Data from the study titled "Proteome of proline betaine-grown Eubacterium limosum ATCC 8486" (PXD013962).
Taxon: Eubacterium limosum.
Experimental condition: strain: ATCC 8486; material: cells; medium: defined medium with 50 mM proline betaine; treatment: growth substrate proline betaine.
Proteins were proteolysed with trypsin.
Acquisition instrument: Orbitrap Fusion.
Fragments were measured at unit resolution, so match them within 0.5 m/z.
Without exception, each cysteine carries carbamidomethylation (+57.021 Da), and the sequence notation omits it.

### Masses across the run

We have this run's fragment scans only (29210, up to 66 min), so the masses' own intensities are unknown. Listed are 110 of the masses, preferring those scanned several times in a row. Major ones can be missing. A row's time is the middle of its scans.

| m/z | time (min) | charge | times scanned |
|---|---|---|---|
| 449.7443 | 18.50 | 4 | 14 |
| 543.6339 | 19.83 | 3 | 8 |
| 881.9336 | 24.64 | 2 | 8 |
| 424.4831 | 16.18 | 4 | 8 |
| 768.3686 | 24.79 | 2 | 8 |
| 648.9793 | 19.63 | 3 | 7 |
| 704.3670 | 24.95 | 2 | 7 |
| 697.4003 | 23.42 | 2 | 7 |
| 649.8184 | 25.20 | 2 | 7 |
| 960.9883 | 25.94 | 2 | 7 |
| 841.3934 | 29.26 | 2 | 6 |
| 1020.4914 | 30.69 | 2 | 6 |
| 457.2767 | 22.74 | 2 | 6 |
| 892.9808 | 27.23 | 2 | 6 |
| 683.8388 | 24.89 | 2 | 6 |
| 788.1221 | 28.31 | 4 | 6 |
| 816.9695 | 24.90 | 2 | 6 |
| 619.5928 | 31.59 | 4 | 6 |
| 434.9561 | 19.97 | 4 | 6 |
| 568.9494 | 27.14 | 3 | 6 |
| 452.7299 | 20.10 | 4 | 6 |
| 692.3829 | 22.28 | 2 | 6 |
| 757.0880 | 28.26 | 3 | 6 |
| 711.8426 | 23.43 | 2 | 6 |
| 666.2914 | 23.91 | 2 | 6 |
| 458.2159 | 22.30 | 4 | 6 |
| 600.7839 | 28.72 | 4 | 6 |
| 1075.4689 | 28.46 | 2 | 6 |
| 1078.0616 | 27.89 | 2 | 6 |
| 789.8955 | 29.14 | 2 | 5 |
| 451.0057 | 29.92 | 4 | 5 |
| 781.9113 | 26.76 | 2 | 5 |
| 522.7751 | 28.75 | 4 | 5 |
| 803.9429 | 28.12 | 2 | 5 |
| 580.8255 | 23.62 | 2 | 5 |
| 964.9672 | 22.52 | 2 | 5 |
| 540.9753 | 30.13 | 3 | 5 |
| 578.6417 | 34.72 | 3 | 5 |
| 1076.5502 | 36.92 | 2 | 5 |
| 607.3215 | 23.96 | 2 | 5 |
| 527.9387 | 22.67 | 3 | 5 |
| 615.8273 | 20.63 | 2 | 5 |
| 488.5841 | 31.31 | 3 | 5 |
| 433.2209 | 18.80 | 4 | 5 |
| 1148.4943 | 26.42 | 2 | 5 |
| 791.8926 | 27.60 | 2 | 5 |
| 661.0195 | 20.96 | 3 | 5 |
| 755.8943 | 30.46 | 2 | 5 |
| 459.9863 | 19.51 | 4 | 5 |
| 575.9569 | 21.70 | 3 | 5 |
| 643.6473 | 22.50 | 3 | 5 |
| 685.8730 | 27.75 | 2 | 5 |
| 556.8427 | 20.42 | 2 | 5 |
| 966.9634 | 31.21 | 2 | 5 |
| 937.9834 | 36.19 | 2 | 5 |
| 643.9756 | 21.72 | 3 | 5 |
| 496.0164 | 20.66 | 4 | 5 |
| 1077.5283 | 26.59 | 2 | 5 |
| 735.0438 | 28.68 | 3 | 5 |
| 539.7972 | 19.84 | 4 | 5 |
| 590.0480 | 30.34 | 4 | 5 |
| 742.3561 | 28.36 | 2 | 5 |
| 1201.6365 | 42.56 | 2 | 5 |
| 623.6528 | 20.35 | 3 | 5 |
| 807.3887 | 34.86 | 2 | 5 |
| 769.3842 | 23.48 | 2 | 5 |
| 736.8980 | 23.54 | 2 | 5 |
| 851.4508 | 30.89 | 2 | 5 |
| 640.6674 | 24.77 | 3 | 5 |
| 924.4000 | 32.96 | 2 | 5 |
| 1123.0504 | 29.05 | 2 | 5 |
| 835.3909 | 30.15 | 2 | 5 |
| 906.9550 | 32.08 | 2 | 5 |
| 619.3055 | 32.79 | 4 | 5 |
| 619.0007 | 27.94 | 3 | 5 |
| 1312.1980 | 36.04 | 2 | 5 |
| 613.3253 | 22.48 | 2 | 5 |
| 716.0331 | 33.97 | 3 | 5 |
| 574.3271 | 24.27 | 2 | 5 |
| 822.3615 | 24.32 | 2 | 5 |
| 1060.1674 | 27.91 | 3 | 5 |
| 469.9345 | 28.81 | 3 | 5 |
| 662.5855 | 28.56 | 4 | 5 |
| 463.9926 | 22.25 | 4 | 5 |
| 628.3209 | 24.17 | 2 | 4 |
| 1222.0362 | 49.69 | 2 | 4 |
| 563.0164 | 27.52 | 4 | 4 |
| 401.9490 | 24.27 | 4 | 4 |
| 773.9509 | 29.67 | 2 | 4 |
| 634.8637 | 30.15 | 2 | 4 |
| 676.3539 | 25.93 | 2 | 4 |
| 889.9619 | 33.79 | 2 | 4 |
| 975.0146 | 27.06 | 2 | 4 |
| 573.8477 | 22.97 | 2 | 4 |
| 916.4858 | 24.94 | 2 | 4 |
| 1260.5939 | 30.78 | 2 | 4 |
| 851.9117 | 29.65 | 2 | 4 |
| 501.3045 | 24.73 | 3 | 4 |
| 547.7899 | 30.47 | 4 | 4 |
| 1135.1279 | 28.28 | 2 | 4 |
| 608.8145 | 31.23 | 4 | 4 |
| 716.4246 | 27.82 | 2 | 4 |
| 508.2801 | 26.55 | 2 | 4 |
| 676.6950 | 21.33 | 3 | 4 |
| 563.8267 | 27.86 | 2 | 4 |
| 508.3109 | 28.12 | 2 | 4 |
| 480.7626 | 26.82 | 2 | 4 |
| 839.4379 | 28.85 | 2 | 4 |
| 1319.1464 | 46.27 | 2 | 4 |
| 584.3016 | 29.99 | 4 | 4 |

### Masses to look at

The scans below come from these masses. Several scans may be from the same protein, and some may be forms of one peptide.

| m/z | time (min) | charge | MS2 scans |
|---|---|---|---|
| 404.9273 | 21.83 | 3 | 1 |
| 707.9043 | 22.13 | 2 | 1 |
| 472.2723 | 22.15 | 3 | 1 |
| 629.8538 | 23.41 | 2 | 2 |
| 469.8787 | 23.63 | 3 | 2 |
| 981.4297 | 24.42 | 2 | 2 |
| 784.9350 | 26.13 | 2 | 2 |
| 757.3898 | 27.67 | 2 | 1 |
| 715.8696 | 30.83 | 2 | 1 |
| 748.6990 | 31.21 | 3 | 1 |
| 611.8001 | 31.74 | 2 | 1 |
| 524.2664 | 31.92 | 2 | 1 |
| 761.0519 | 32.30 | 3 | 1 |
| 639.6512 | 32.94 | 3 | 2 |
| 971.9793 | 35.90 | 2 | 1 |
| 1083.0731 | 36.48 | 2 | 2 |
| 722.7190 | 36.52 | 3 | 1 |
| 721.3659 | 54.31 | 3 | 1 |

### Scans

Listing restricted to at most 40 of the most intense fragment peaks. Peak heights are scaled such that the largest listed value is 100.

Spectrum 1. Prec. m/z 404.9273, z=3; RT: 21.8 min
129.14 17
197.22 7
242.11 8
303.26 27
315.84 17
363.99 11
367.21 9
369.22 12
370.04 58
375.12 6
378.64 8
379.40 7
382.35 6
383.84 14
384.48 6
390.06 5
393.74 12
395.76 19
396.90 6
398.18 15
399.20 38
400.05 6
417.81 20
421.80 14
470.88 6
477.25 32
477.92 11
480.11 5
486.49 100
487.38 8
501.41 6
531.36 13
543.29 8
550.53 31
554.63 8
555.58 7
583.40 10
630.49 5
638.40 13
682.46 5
Fragment assignments:
* 303.26 = y2
* 531.36 = y4
* 630.49 = y5
* 315.84 = y5^2+
* 421.80 = y7^2+
* 486.49 = y8^2+
* 550.53 = y9^2+
* 242.11 = b2
* 583.40 = b5
* 682.46 = b6
* 398.18 = b7^2+
* 399.20 = precursor-18^3+
Leading candidate: LKELVVLDKR
Confidence: confident
Protein: DUF1980 domain-containing protein (B2M23_01015, A0AAC9W1T7)

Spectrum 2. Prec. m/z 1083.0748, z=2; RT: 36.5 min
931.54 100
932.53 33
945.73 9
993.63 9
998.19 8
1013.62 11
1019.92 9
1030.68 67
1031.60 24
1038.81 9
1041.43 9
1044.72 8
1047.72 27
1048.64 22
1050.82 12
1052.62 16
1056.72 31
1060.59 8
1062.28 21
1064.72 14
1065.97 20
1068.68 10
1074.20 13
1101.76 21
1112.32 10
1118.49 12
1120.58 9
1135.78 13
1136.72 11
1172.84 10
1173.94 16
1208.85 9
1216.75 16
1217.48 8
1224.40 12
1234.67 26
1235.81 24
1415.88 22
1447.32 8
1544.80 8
Fragment assignments:
* 931.54 = y8
* 1030.68 = y9
* 1101.76 = y10
* 1172.84 = y11
* 993.63 = b10
* 1064.72 = b11
* 1135.78 = b12
* 1234.67 = b13
* 1013.62 = y9-17
* 1216.75 = b13-18
* 1074.20 = precursor-18^2+
* 932.53 = y8 13C
* 1031.60 = y9 13C
* 1136.72 = b12 13C
* 1235.81 = b13 13C
Leading candidate: YLMTLEGGGAAAVPLVLYGNR
Confidence: tentative
Protein: Ferredoxin (B2M23_18370, A0AAC9W4P8), if the peptide is right

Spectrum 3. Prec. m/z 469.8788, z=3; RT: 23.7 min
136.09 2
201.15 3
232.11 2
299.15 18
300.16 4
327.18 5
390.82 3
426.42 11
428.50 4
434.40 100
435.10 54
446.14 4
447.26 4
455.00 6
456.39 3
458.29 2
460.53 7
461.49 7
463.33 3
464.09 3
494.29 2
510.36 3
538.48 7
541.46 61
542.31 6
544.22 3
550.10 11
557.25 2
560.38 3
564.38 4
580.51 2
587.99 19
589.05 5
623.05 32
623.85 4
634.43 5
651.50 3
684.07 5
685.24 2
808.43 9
Fragment assignments:
* 447.26 = y3
* 560.38 = y4
* 390.82 = y6^2+
* 426.42 = y7^2+
* 541.46 = y9^2+
* 623.05 = y10^2+
* 327.18 = b2
* 557.25 = b4
* 299.15 = a2
Leading candidate: YYDDAGYLYHK
Confidence: confident
Protein: Ferredoxin (B2M23_18370, A0AAC9W4P8)

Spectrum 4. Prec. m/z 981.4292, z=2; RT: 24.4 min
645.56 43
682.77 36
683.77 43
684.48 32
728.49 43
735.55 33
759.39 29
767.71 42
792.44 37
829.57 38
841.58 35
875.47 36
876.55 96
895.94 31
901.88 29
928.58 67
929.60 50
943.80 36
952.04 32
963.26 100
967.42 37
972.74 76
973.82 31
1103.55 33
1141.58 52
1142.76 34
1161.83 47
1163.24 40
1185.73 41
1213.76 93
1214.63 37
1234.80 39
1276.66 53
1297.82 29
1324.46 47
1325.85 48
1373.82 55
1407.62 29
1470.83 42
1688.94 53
Fragment assignments:
* 728.49 = y6
* 841.58 = y7
* 928.58 = y8
* 1213.76 = y11
* 1373.82 = y12
* 1688.94 = y15
* 1234.80 = b11
* 972.74 = precursor-18^2+
* 929.60 = y8 13C
* 1214.63 = y11 13C
Leading candidate: LCSEVCPMGSISHDDVR
Confidence: fairly confident
Protein: Ferredoxin (B2M23_18370, A0AAC9W4P8)

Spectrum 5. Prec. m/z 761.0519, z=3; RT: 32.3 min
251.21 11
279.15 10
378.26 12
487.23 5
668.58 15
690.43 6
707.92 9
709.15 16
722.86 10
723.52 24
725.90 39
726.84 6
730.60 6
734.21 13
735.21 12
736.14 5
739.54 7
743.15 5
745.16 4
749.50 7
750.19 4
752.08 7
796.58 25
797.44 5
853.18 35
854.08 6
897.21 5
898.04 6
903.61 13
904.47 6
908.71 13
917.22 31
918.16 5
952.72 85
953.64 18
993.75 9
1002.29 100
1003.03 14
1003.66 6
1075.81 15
Fragment assignments:
* 739.54 = y12^2+
* 796.58 = y13^2+
* 853.18 = y14^2+
* 917.22 = y15^2+
* 952.72 = y16^2+
* 1002.29 = y17^2+
* 668.58 = y17^3+
* 1075.81 = y18^2+
* 279.15 = b2
* 378.26 = b3
* 690.43 = b6
* 730.60 = y12-18^2+
* 251.21 = a2
Leading candidate: MFVAQINDIYLNHQNYLGK
Confidence: confident
Protein: DUF1980 domain-containing protein (B2M23_01015, A0AAC9W1T7)

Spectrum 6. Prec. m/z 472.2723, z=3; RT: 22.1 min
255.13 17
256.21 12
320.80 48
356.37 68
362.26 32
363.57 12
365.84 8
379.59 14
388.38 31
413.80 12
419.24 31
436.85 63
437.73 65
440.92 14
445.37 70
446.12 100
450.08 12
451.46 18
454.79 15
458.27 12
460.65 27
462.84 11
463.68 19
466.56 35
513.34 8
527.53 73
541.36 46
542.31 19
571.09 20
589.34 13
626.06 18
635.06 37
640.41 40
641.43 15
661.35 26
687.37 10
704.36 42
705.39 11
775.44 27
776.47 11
Fragment assignments:
* 362.26 = y3
* 589.34 = y5
* 704.36 = y6
* 775.44 = y7
* 388.38 = y7^2+
* 437.73 = y8^2+
* 541.36 = b5
* 640.41 = b6
* 320.80 = b6^2+
* 356.37 = b7^2+
* 413.80 = b8^2+
* 527.53 = b10^2+
* 571.09 = b11^2+
* 635.06 = b12^2+
* 458.27 = y4-17
* 687.37 = y6-17
* 626.06 = b12-18^2+
* 513.34 = a5
* 466.56 = precursor-18^3+
* 542.31 = b5 13C
* 641.43 = b6 13C
* 705.39 = y6 13C
* 776.47 = y7 13C
Leading candidate: RLVTAVADNLSQK
Confidence: confident
Protein: Ferredoxin (B2M23_18370, A0AAC9W4P8)

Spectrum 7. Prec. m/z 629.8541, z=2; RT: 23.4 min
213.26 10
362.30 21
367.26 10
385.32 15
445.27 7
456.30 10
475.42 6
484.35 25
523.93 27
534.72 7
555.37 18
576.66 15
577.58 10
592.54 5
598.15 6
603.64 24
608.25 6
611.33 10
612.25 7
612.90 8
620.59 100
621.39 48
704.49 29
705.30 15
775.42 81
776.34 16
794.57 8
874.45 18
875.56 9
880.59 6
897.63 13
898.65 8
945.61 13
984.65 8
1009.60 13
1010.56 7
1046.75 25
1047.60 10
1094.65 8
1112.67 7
Relative to scan 6, this peptide measures about 156.10 Da lighter. Shared peaks include scan 6's y3, y6 and y7. Shifted by that mass: scan 6's b5 to 385.32 (b4 here), b6 to 484.35 (b5 here).
Fragment assignments:
* 362.30 = y3
* 475.42 = y4
* 704.49 = y6
* 775.42 = y7
* 874.45 = y8
* 945.61 = y9
* 1046.75 = y10
* 523.93 = y10^2+
* 213.26 = b2
* 385.32 = b4
* 484.35 = b5
* 555.37 = b6
* 897.63 = b9
* 984.65 = b10
* 1112.67 = b11
* 367.26 = b4-18
* 880.59 = b9-17
* 1094.65 = b11-18
* 620.59 = precursor-18^2+
* 705.30 = y6 13C
* 776.34 = y7 13C
* 875.56 = y8 13C
* 898.65 = b9 13C
* 1047.60 = y10 13C
Leading candidate: LVTAVADNLSQK
Confidence: confident
Protein: Ferredoxin (B2M23_18370, A0AAC9W4P8)

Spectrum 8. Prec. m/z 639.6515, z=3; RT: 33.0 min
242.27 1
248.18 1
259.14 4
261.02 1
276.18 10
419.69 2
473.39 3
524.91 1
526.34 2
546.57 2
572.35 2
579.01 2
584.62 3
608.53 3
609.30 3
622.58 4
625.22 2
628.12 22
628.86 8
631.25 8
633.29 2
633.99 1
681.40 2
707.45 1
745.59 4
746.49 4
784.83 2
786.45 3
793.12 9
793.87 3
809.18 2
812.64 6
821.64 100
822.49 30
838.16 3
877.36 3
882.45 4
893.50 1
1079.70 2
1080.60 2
Fragment assignments:
* 473.39 = y4
* 746.49 = y7
* 893.50 = y8
* 1079.70 = y9
* 793.12 = y14^2+
* 821.64 = y15^2+
* 276.18 = b2
* 812.64 = y15-18^2+
Leading candidate: FQGPSLAHWFGTDQLGR
Confidence: confident
Protein: ABC transporter permease subunit (B2M23_19515, A0AAC9QXX1)

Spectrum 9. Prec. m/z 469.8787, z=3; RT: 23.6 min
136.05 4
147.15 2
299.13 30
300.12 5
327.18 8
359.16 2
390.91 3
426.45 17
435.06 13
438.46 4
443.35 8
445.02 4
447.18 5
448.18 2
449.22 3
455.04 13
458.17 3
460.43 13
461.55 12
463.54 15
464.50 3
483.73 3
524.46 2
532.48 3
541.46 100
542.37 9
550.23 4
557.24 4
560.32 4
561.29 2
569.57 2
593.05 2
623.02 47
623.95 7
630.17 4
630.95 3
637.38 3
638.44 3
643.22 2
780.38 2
Same precursor as scan 3 and at about the same time. Recurring here: scan 3's b2, b4, y3, y4, y6^2+, y7^2+, y9^2+ and y10^2+.
Fragment assignments:
* 147.15 = y1
* 447.18 = y3
* 560.32 = y4
* 780.38 = y6
* 390.91 = y6^2+
* 426.45 = y7^2+
* 483.73 = y8^2+
* 541.46 = y9^2+
* 623.02 = y10^2+
* 327.18 = b2
* 557.24 = b4
* 299.13 = a2
Leading candidate: YYDDAGYLYHK
Confidence: confident
Protein: Ferredoxin (B2M23_18370, A0AAC9W4P8)

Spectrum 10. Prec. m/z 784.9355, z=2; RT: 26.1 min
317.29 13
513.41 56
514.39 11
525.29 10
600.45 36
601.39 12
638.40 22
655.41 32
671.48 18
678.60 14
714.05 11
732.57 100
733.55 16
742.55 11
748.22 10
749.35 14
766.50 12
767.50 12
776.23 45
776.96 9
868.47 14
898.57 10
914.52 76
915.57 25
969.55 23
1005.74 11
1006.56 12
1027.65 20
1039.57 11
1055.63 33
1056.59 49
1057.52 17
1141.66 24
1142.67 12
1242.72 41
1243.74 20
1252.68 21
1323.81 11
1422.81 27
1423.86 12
Fragment assignments:
* 317.29 = y3
* 513.41 = y5
* 600.45 = y6
* 671.48 = y7
* 914.52 = y9
* 1027.65 = y10
* 1141.66 = y11
* 1242.72 = y12
* 678.60 = y13^2+
* 714.05 = y14^2+
* 655.41 = b7
* 898.57 = b9
* 969.55 = b10
* 1056.59 = b11
* 1252.68 = b13
* 1323.81 = b14
* 1422.81 = b15
* 525.29 = b6-17
* 638.40 = b7-17
* 766.50 = b8-17
* 1039.57 = b11-17
* 776.23 = precursor-18^2+
* 601.39 = y6 13C
* 915.57 = y9 13C
* 1057.52 = b11 13C
* 1142.67 = y11 13C
* 1243.74 = y12 13C
* 1423.86 = b15 13C
Leading candidate: AAAITNIQDASPVAVK
Confidence: confident
Protein: Ferredoxin (B2M23_18370, A0AAC9W4P8)

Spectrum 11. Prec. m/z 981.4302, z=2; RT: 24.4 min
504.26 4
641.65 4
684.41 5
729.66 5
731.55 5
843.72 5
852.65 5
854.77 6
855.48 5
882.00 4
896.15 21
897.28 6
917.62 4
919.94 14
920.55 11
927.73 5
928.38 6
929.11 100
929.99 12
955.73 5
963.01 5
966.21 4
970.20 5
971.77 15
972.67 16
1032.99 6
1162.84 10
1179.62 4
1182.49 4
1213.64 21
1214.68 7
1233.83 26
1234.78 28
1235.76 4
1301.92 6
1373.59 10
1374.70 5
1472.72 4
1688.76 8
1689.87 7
The same precursor as scan 4 and at about the same time. Recurring here: that scan's y8, y11 and y12.
Fragment assignments:
* 504.26 = y4
* 928.38 = y8
* 1213.64 = y11
* 1373.59 = y12
* 1472.72 = y13
* 1688.76 = y15 or b15
* 972.67 = precursor-18^2+
* 1214.68 = y11 13C
* 1374.70 = y12 13C
Leading candidate: LCSEVCPMGSISHDDVR
Confidence: confident
Protein: Ferredoxin (B2M23_18370, A0AAC9W4P8)

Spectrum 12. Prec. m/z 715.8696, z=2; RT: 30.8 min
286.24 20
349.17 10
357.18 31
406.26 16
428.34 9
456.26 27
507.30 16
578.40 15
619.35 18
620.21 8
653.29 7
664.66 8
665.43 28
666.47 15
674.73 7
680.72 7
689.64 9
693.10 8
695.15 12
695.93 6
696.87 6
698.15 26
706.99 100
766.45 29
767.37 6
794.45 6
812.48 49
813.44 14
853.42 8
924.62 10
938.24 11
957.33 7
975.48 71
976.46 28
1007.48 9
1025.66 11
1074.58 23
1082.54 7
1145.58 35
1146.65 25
Fragment assignments:
* 349.17 = y3
* 406.26 = y4
* 507.30 = y5
* 578.40 = y6
* 665.43 = y7
* 812.48 = y8
* 975.48 = y9
* 1074.58 = y10
* 1145.58 = y11
* 286.24 = b2
* 357.18 = b3
* 456.26 = b4
* 619.35 = b5
* 766.45 = b6
* 853.42 = b7
* 924.62 = b8
* 1025.66 = b9
* 1082.54 = b10
* 794.45 = y8-18
* 1007.48 = b9-18
* 428.34 = a4
* 706.99 = precursor-18^2+
* 620.21 = b5 13C
* 767.37 = b6 13C
* 813.44 = y8 13C
* 976.46 = y9 13C
* 1146.65 = y11 13C
Leading candidate: VWAVYFSATGTTK
Confidence: confident
Protein: Ferredoxin (B2M23_18370, A0AAC9W4P8)

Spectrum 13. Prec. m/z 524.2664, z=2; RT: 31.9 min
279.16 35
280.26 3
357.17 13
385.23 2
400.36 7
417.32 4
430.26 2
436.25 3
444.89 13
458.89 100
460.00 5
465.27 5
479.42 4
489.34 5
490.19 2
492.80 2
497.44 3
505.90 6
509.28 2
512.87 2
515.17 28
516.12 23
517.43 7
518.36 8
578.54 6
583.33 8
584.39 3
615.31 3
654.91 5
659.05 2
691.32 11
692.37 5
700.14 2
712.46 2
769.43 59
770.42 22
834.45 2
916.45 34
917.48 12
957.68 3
Fragment assignments:
* 279.16 = y2
* 465.27 = y3
* 691.32 = y5
* 357.17 = b3
* 583.33 = b5
* 769.43 = b6
* 916.45 = b7
* 458.89 = b7^2+
* 436.25 = b4-18
* 515.17 = precursor-18^2+
* 584.39 = b5 13C
* 692.37 = y5 13C
* 770.42 = b6 13C
* 917.48 = b7 13C
Leading candidate: RAEPEWFL
Confidence: confident
Protein: Ferredoxin (B2M23_18370, A0AAC9W4P8)

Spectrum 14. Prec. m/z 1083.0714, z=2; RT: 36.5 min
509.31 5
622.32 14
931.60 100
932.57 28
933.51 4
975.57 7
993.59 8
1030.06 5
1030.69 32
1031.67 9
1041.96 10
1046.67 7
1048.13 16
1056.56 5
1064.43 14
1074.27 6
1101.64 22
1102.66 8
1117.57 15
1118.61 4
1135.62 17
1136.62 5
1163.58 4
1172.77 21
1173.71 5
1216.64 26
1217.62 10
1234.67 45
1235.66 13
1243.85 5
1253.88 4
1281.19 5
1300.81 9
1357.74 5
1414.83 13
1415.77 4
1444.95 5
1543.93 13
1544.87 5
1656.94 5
Fragment assignments:
* 931.60 = y8
* 1030.69 = y9
* 1101.64 = y10
* 1172.77 = y11
* 1243.85 = y12
* 1300.81 = y13
* 1357.74 = y14
* 1414.83 = y15
* 1543.93 = y16
* 993.59 = b10
* 1064.43 = b11
* 1135.62 = b12
* 1234.67 = b13
* 1444.95 = b15
* 975.57 = b10-18
* 1046.67 = b11-18
* 1117.57 = b12-18
* 1216.64 = b13-18
* 622.32 = y5 or b5
* 1074.27 = precursor-18^2+
* 932.57 = y8 13C
* 1031.67 = y9 13C
* 1102.66 = y10 13C
* 1136.62 = b12 13C
* 1173.71 = y11 13C
* 1217.62 = b13-18 13C
* 1235.66 = b13 13C
* 1415.77 = y15 13C
* 1544.87 = y16 13C
Leading candidate: YLMTLEGGGAAAVPLVLYGNR
Confidence: confident
Protein: Ferredoxin (B2M23_18370, A0AAC9W4P8)

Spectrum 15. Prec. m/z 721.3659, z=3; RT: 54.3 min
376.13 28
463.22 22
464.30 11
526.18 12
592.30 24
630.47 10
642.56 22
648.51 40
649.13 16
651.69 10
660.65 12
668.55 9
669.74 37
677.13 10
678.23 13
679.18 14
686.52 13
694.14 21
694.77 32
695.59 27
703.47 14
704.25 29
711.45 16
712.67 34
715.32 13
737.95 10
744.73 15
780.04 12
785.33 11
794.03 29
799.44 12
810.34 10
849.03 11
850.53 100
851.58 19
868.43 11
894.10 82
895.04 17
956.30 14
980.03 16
Fragment assignments: nothing assigned
Leading candidate: not identified

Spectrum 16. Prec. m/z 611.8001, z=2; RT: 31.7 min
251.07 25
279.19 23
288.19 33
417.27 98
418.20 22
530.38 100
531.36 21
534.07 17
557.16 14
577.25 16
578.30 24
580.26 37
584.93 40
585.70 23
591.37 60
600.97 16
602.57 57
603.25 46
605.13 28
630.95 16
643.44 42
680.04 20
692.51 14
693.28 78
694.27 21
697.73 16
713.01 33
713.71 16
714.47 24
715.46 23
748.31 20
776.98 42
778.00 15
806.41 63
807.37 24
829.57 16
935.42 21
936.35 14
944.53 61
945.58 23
Fragment assignments:
* 288.19 = y2
* 417.27 = y3
* 530.38 = y4
* 643.44 = y5
* 714.47 = y6
* 829.57 = y7
* 944.53 = y8
* 279.19 = b2
* 580.26 = b5
* 693.28 = b6
* 806.41 = b7
* 935.42 = b8
* 251.07 = a2
* 602.57 = precursor-18^2+
* 418.20 = y3 13C
* 531.36 = y4 13C
* 694.27 = b6 13C
* 807.37 = b7 13C
* 936.35 = b8 13C
* 945.58 = y8 13C
Leading candidate: DYDDALIELR
Confidence: confident
Protein: Ferredoxin (B2M23_18370, A0AAC9W4P8)

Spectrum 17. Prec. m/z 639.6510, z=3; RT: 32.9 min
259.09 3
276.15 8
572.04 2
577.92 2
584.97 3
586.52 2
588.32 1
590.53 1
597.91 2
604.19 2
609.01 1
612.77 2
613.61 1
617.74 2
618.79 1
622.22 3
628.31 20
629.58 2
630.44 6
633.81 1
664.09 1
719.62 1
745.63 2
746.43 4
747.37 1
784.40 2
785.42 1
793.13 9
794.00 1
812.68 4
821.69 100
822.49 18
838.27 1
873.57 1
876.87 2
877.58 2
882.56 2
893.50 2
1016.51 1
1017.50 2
Same precursor as scan 8 and at about the same time. The peaks in common include that scan's b2, y7, y8, y14^2+ and y15^2+.
Fragment assignments:
* 746.43 = y7
* 893.50 = y8
* 793.13 = y14^2+
* 821.69 = y15^2+
* 276.15 = b2
* 630.44 = b6
* 586.52 = b10^2+
* 812.68 = y15-18^2+
* 747.37 = y7 13C
Leading candidate: FQGPSLAHWFGTDQLGR
Confidence: confident
Protein: ABC transporter permease subunit (B2M23_19515, A0AAC9QXX1)

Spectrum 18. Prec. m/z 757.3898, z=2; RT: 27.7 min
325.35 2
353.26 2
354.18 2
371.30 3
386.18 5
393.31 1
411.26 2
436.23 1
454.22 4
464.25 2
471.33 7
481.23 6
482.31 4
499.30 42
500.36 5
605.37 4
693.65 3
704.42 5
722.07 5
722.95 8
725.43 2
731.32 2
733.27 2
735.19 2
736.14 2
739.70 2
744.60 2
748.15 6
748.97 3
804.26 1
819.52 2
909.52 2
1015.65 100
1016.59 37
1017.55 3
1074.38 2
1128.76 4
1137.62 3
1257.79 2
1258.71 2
Fragment assignments:
* 605.37 = y5
* 704.42 = y6
* 819.52 = y7
* 1015.65 = y9
* 1128.76 = y10
* 1257.79 = y11
* 693.65 = y12^2+
* 386.18 = b4
* 499.30 = b5
* 909.52 = b9
* 1137.62 = b11
* 481.23 = b5-18
* 471.33 = a5
* 500.36 = b5 13C
* 1016.59 = y9 13C
* 1258.71 = y11 13C
Leading candidate: GAQEIPVDVDITEK
Confidence: confident
Protein: DUF1980 domain-containing protein (B2M23_01015, A0AAC9W1T7)

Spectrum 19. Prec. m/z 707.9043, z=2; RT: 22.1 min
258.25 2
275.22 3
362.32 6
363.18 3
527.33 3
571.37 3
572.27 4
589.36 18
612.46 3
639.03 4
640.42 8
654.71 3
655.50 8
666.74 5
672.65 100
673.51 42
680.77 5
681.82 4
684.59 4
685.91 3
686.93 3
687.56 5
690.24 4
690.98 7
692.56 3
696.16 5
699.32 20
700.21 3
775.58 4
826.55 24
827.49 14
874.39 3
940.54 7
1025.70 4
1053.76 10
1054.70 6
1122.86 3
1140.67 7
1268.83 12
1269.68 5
The same neutral mass as scan 6, at another charge and at about the same time. Recurring here: that scan's b6, y3, y5 and y7.
Fragment assignments:
* 275.22 = y2
* 362.32 = y3
* 589.36 = y5
* 775.58 = y7
* 874.39 = y8
* 640.42 = b6
* 826.55 = b8
* 940.54 = b9
* 1053.76 = b10
* 1140.67 = b11
* 1268.83 = b12
* 258.25 = y2-17
* 571.37 = y5-18
* 572.27 = y5-17
* 1122.86 = b11-18
* 612.46 = a6
* 1025.70 = a10
* 827.49 = b8 13C
* 1054.70 = b10 13C
* 1269.68 = b12 13C
Leading candidate: RLVTAVADNLSQK
Confidence: confident
Protein: Ferredoxin (B2M23_18370, A0AAC9W4P8)

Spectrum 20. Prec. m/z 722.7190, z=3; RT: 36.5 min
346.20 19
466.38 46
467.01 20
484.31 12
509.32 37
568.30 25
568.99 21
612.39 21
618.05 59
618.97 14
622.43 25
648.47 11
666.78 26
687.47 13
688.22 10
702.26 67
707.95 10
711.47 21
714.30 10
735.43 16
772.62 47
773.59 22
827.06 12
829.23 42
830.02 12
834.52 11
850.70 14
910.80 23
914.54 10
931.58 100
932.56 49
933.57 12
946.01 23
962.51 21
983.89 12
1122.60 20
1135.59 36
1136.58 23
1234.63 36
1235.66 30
Fragment assignments:
* 346.20 = y3
* 834.52 = y7
* 931.58 = y8
* 466.38 = y8^2+
* 707.95 = y15^2+
* 1135.59 = b12
* 568.30 = b12^2+
* 1234.63 = b13
* 618.05 = b13^2+
* 666.78 = b14^2+
* 910.80 = b18^2+
* 914.54 = y8-17
* 509.32 = y4 or b4
* 772.62 = y16^2+ or b16^2+
* 829.23 = y17^2+ or b17^2+
* 932.56 = y8 13C
* 1136.58 = b12 13C
* 1235.66 = b13 13C
Leading candidate: YLMTLEGGGAAAVPLVLYGNR at M+1
Confidence: fairly confident
Protein: Ferredoxin (B2M23_18370, A0AAC9W4P8)

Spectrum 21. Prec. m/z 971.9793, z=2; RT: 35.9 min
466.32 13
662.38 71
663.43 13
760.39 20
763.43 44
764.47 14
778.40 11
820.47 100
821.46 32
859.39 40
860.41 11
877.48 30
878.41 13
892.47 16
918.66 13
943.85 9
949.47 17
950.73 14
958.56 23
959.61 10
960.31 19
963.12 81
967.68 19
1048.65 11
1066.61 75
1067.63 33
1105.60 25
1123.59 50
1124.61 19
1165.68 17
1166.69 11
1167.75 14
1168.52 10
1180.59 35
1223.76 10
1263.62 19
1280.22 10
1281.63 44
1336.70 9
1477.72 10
Fragment assignments:
* 466.32 = y4
* 662.38 = y6
* 763.43 = y7
* 820.47 = y8
* 967.68 = y9
* 1066.61 = y10
* 1165.68 = y11
* 778.40 = b7
* 877.48 = b8
* 1123.59 = b10
* 1180.59 = b11
* 1281.63 = b12
* 1477.72 = b14
* 949.47 = y9-18
* 1048.65 = y10-18
* 760.39 = b7-18
* 859.39 = b8-18
* 958.56 = b9-18
* 1105.60 = b10-18
* 1263.62 = b12-18
* 963.12 = precursor-18^2+
* 663.43 = y6 13C
* 764.47 = y7 13C
* 821.46 = y8 13C
* 860.41 = b8-18 13C
* 878.41 = b8 13C
* 959.61 = b9-18 13C
* 1067.63 = y10 13C
* 1124.61 = b10 13C
* 1166.69 = y11 13C
Leading candidate: SFEADDLVVFGTPVYAGR
Confidence: fairly confident
Protein: Ferredoxin (B2M23_18370, A0AAC9W4P8)

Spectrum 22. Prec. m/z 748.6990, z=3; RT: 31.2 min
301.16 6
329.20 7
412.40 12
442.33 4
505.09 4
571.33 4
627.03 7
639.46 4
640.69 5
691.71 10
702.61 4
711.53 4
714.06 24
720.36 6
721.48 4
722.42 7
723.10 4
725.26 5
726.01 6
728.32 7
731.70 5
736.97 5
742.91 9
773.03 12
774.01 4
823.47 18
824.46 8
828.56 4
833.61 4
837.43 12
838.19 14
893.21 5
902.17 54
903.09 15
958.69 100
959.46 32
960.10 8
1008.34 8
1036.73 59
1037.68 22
Fragment assignments:
* 823.47 = y6
* 627.03 = y10^2+
* 773.03 = y12^2+
* 837.43 = y13^2+
* 902.17 = y14^2+
* 958.69 = y15^2+
* 1036.73 = y17^2+
* 329.20 = b4
* 442.33 = b5
* 571.33 = b6
* 711.53 = b13^2+
* 301.16 = a4
* 412.40 = y6^2+ or y10-18^3+
* 691.71 = y11^2+ or y17^3+
* 1008.34 = y8 or y16^2+
* 742.91 = precursor-18^3+
* 824.46 = y6 13C
Leading candidate: ATGVLEEYEEDGKPYFQLR
Confidence: confident
Protein: DUF1980 domain-containing protein (B2M23_01015, A0AAC9W1T7)

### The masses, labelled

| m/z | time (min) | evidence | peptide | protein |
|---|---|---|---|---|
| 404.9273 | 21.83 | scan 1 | LKELVVLDKR | DUF1980 domain-containing protein (A0AAC9W1T7) |
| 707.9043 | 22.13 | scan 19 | RLVTAVADNLSQK | Ferredoxin (A0AAC9W4P8) |
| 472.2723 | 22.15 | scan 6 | RLVTAVADNLSQK | Ferredoxin (A0AAC9W4P8) |
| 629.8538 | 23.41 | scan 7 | LVTAVADNLSQK | Ferredoxin (A0AAC9W4P8) |
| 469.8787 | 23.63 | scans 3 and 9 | YYDDAGYLYHK | Ferredoxin (A0AAC9W4P8) |
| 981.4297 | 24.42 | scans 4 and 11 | LCSEVCPMGSISHDDVR | Ferredoxin (A0AAC9W4P8) |
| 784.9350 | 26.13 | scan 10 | AAAITNIQDASPVAVK | Ferredoxin (A0AAC9W4P8) |
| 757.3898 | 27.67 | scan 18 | GAQEIPVDVDITEK | DUF1980 domain-containing protein (A0AAC9W1T7) |
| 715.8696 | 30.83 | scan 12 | VWAVYFSATGTTK | Ferredoxin (A0AAC9W4P8) |
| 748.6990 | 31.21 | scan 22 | ATGVLEEYEEDGKPYFQLR | DUF1980 domain-containing protein (A0AAC9W1T7) |
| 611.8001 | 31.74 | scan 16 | DYDDALIELR | Ferredoxin (A0AAC9W4P8) |
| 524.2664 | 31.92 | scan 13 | RAEPEWFL | Ferredoxin (A0AAC9W4P8) |
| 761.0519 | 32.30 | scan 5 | MFVAQINDIYLNHQNYLGK | DUF1980 domain-containing protein (A0AAC9W1T7) |
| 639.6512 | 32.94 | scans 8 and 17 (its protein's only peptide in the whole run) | FQGPSLAHWFGTDQLGR | ABC transporter permease subunit (A0AAC9QXX1) (rests on one peptide) |
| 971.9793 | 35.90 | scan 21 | SFEADDLVVFGTPVYAGR | Ferredoxin (A0AAC9W4P8) |
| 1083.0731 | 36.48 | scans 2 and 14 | YLMTLEGGGAAAVPLVLYGNR | Ferredoxin (A0AAC9W4P8) |
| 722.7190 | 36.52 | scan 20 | YLMTLEGGGAAAVPLVLYGNR at M+1 | Ferredoxin (A0AAC9W4P8) |
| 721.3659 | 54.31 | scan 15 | not assigned | - |

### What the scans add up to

- Scans 1, 5, 18 and 22: 4 peptides of DUF1980 domain-containing protein (B2M23_01015, A0AAC9W1T7). These scans cover residues 44-76 and 132-160 of its 167 residues.
- Scans 3, 4, 6, 7, 9, 10, 11, 12, 13, 14, 16, 19, 20 and 21: 10 peptides of Ferredoxin (B2M23_18370, A0AAC9W4P8). These scans cover residues 6-31, 52-69, 77-107, 157-172, 210-226, 248-258 and 268-275 of its 275 residues. Scan 2 may belong here too.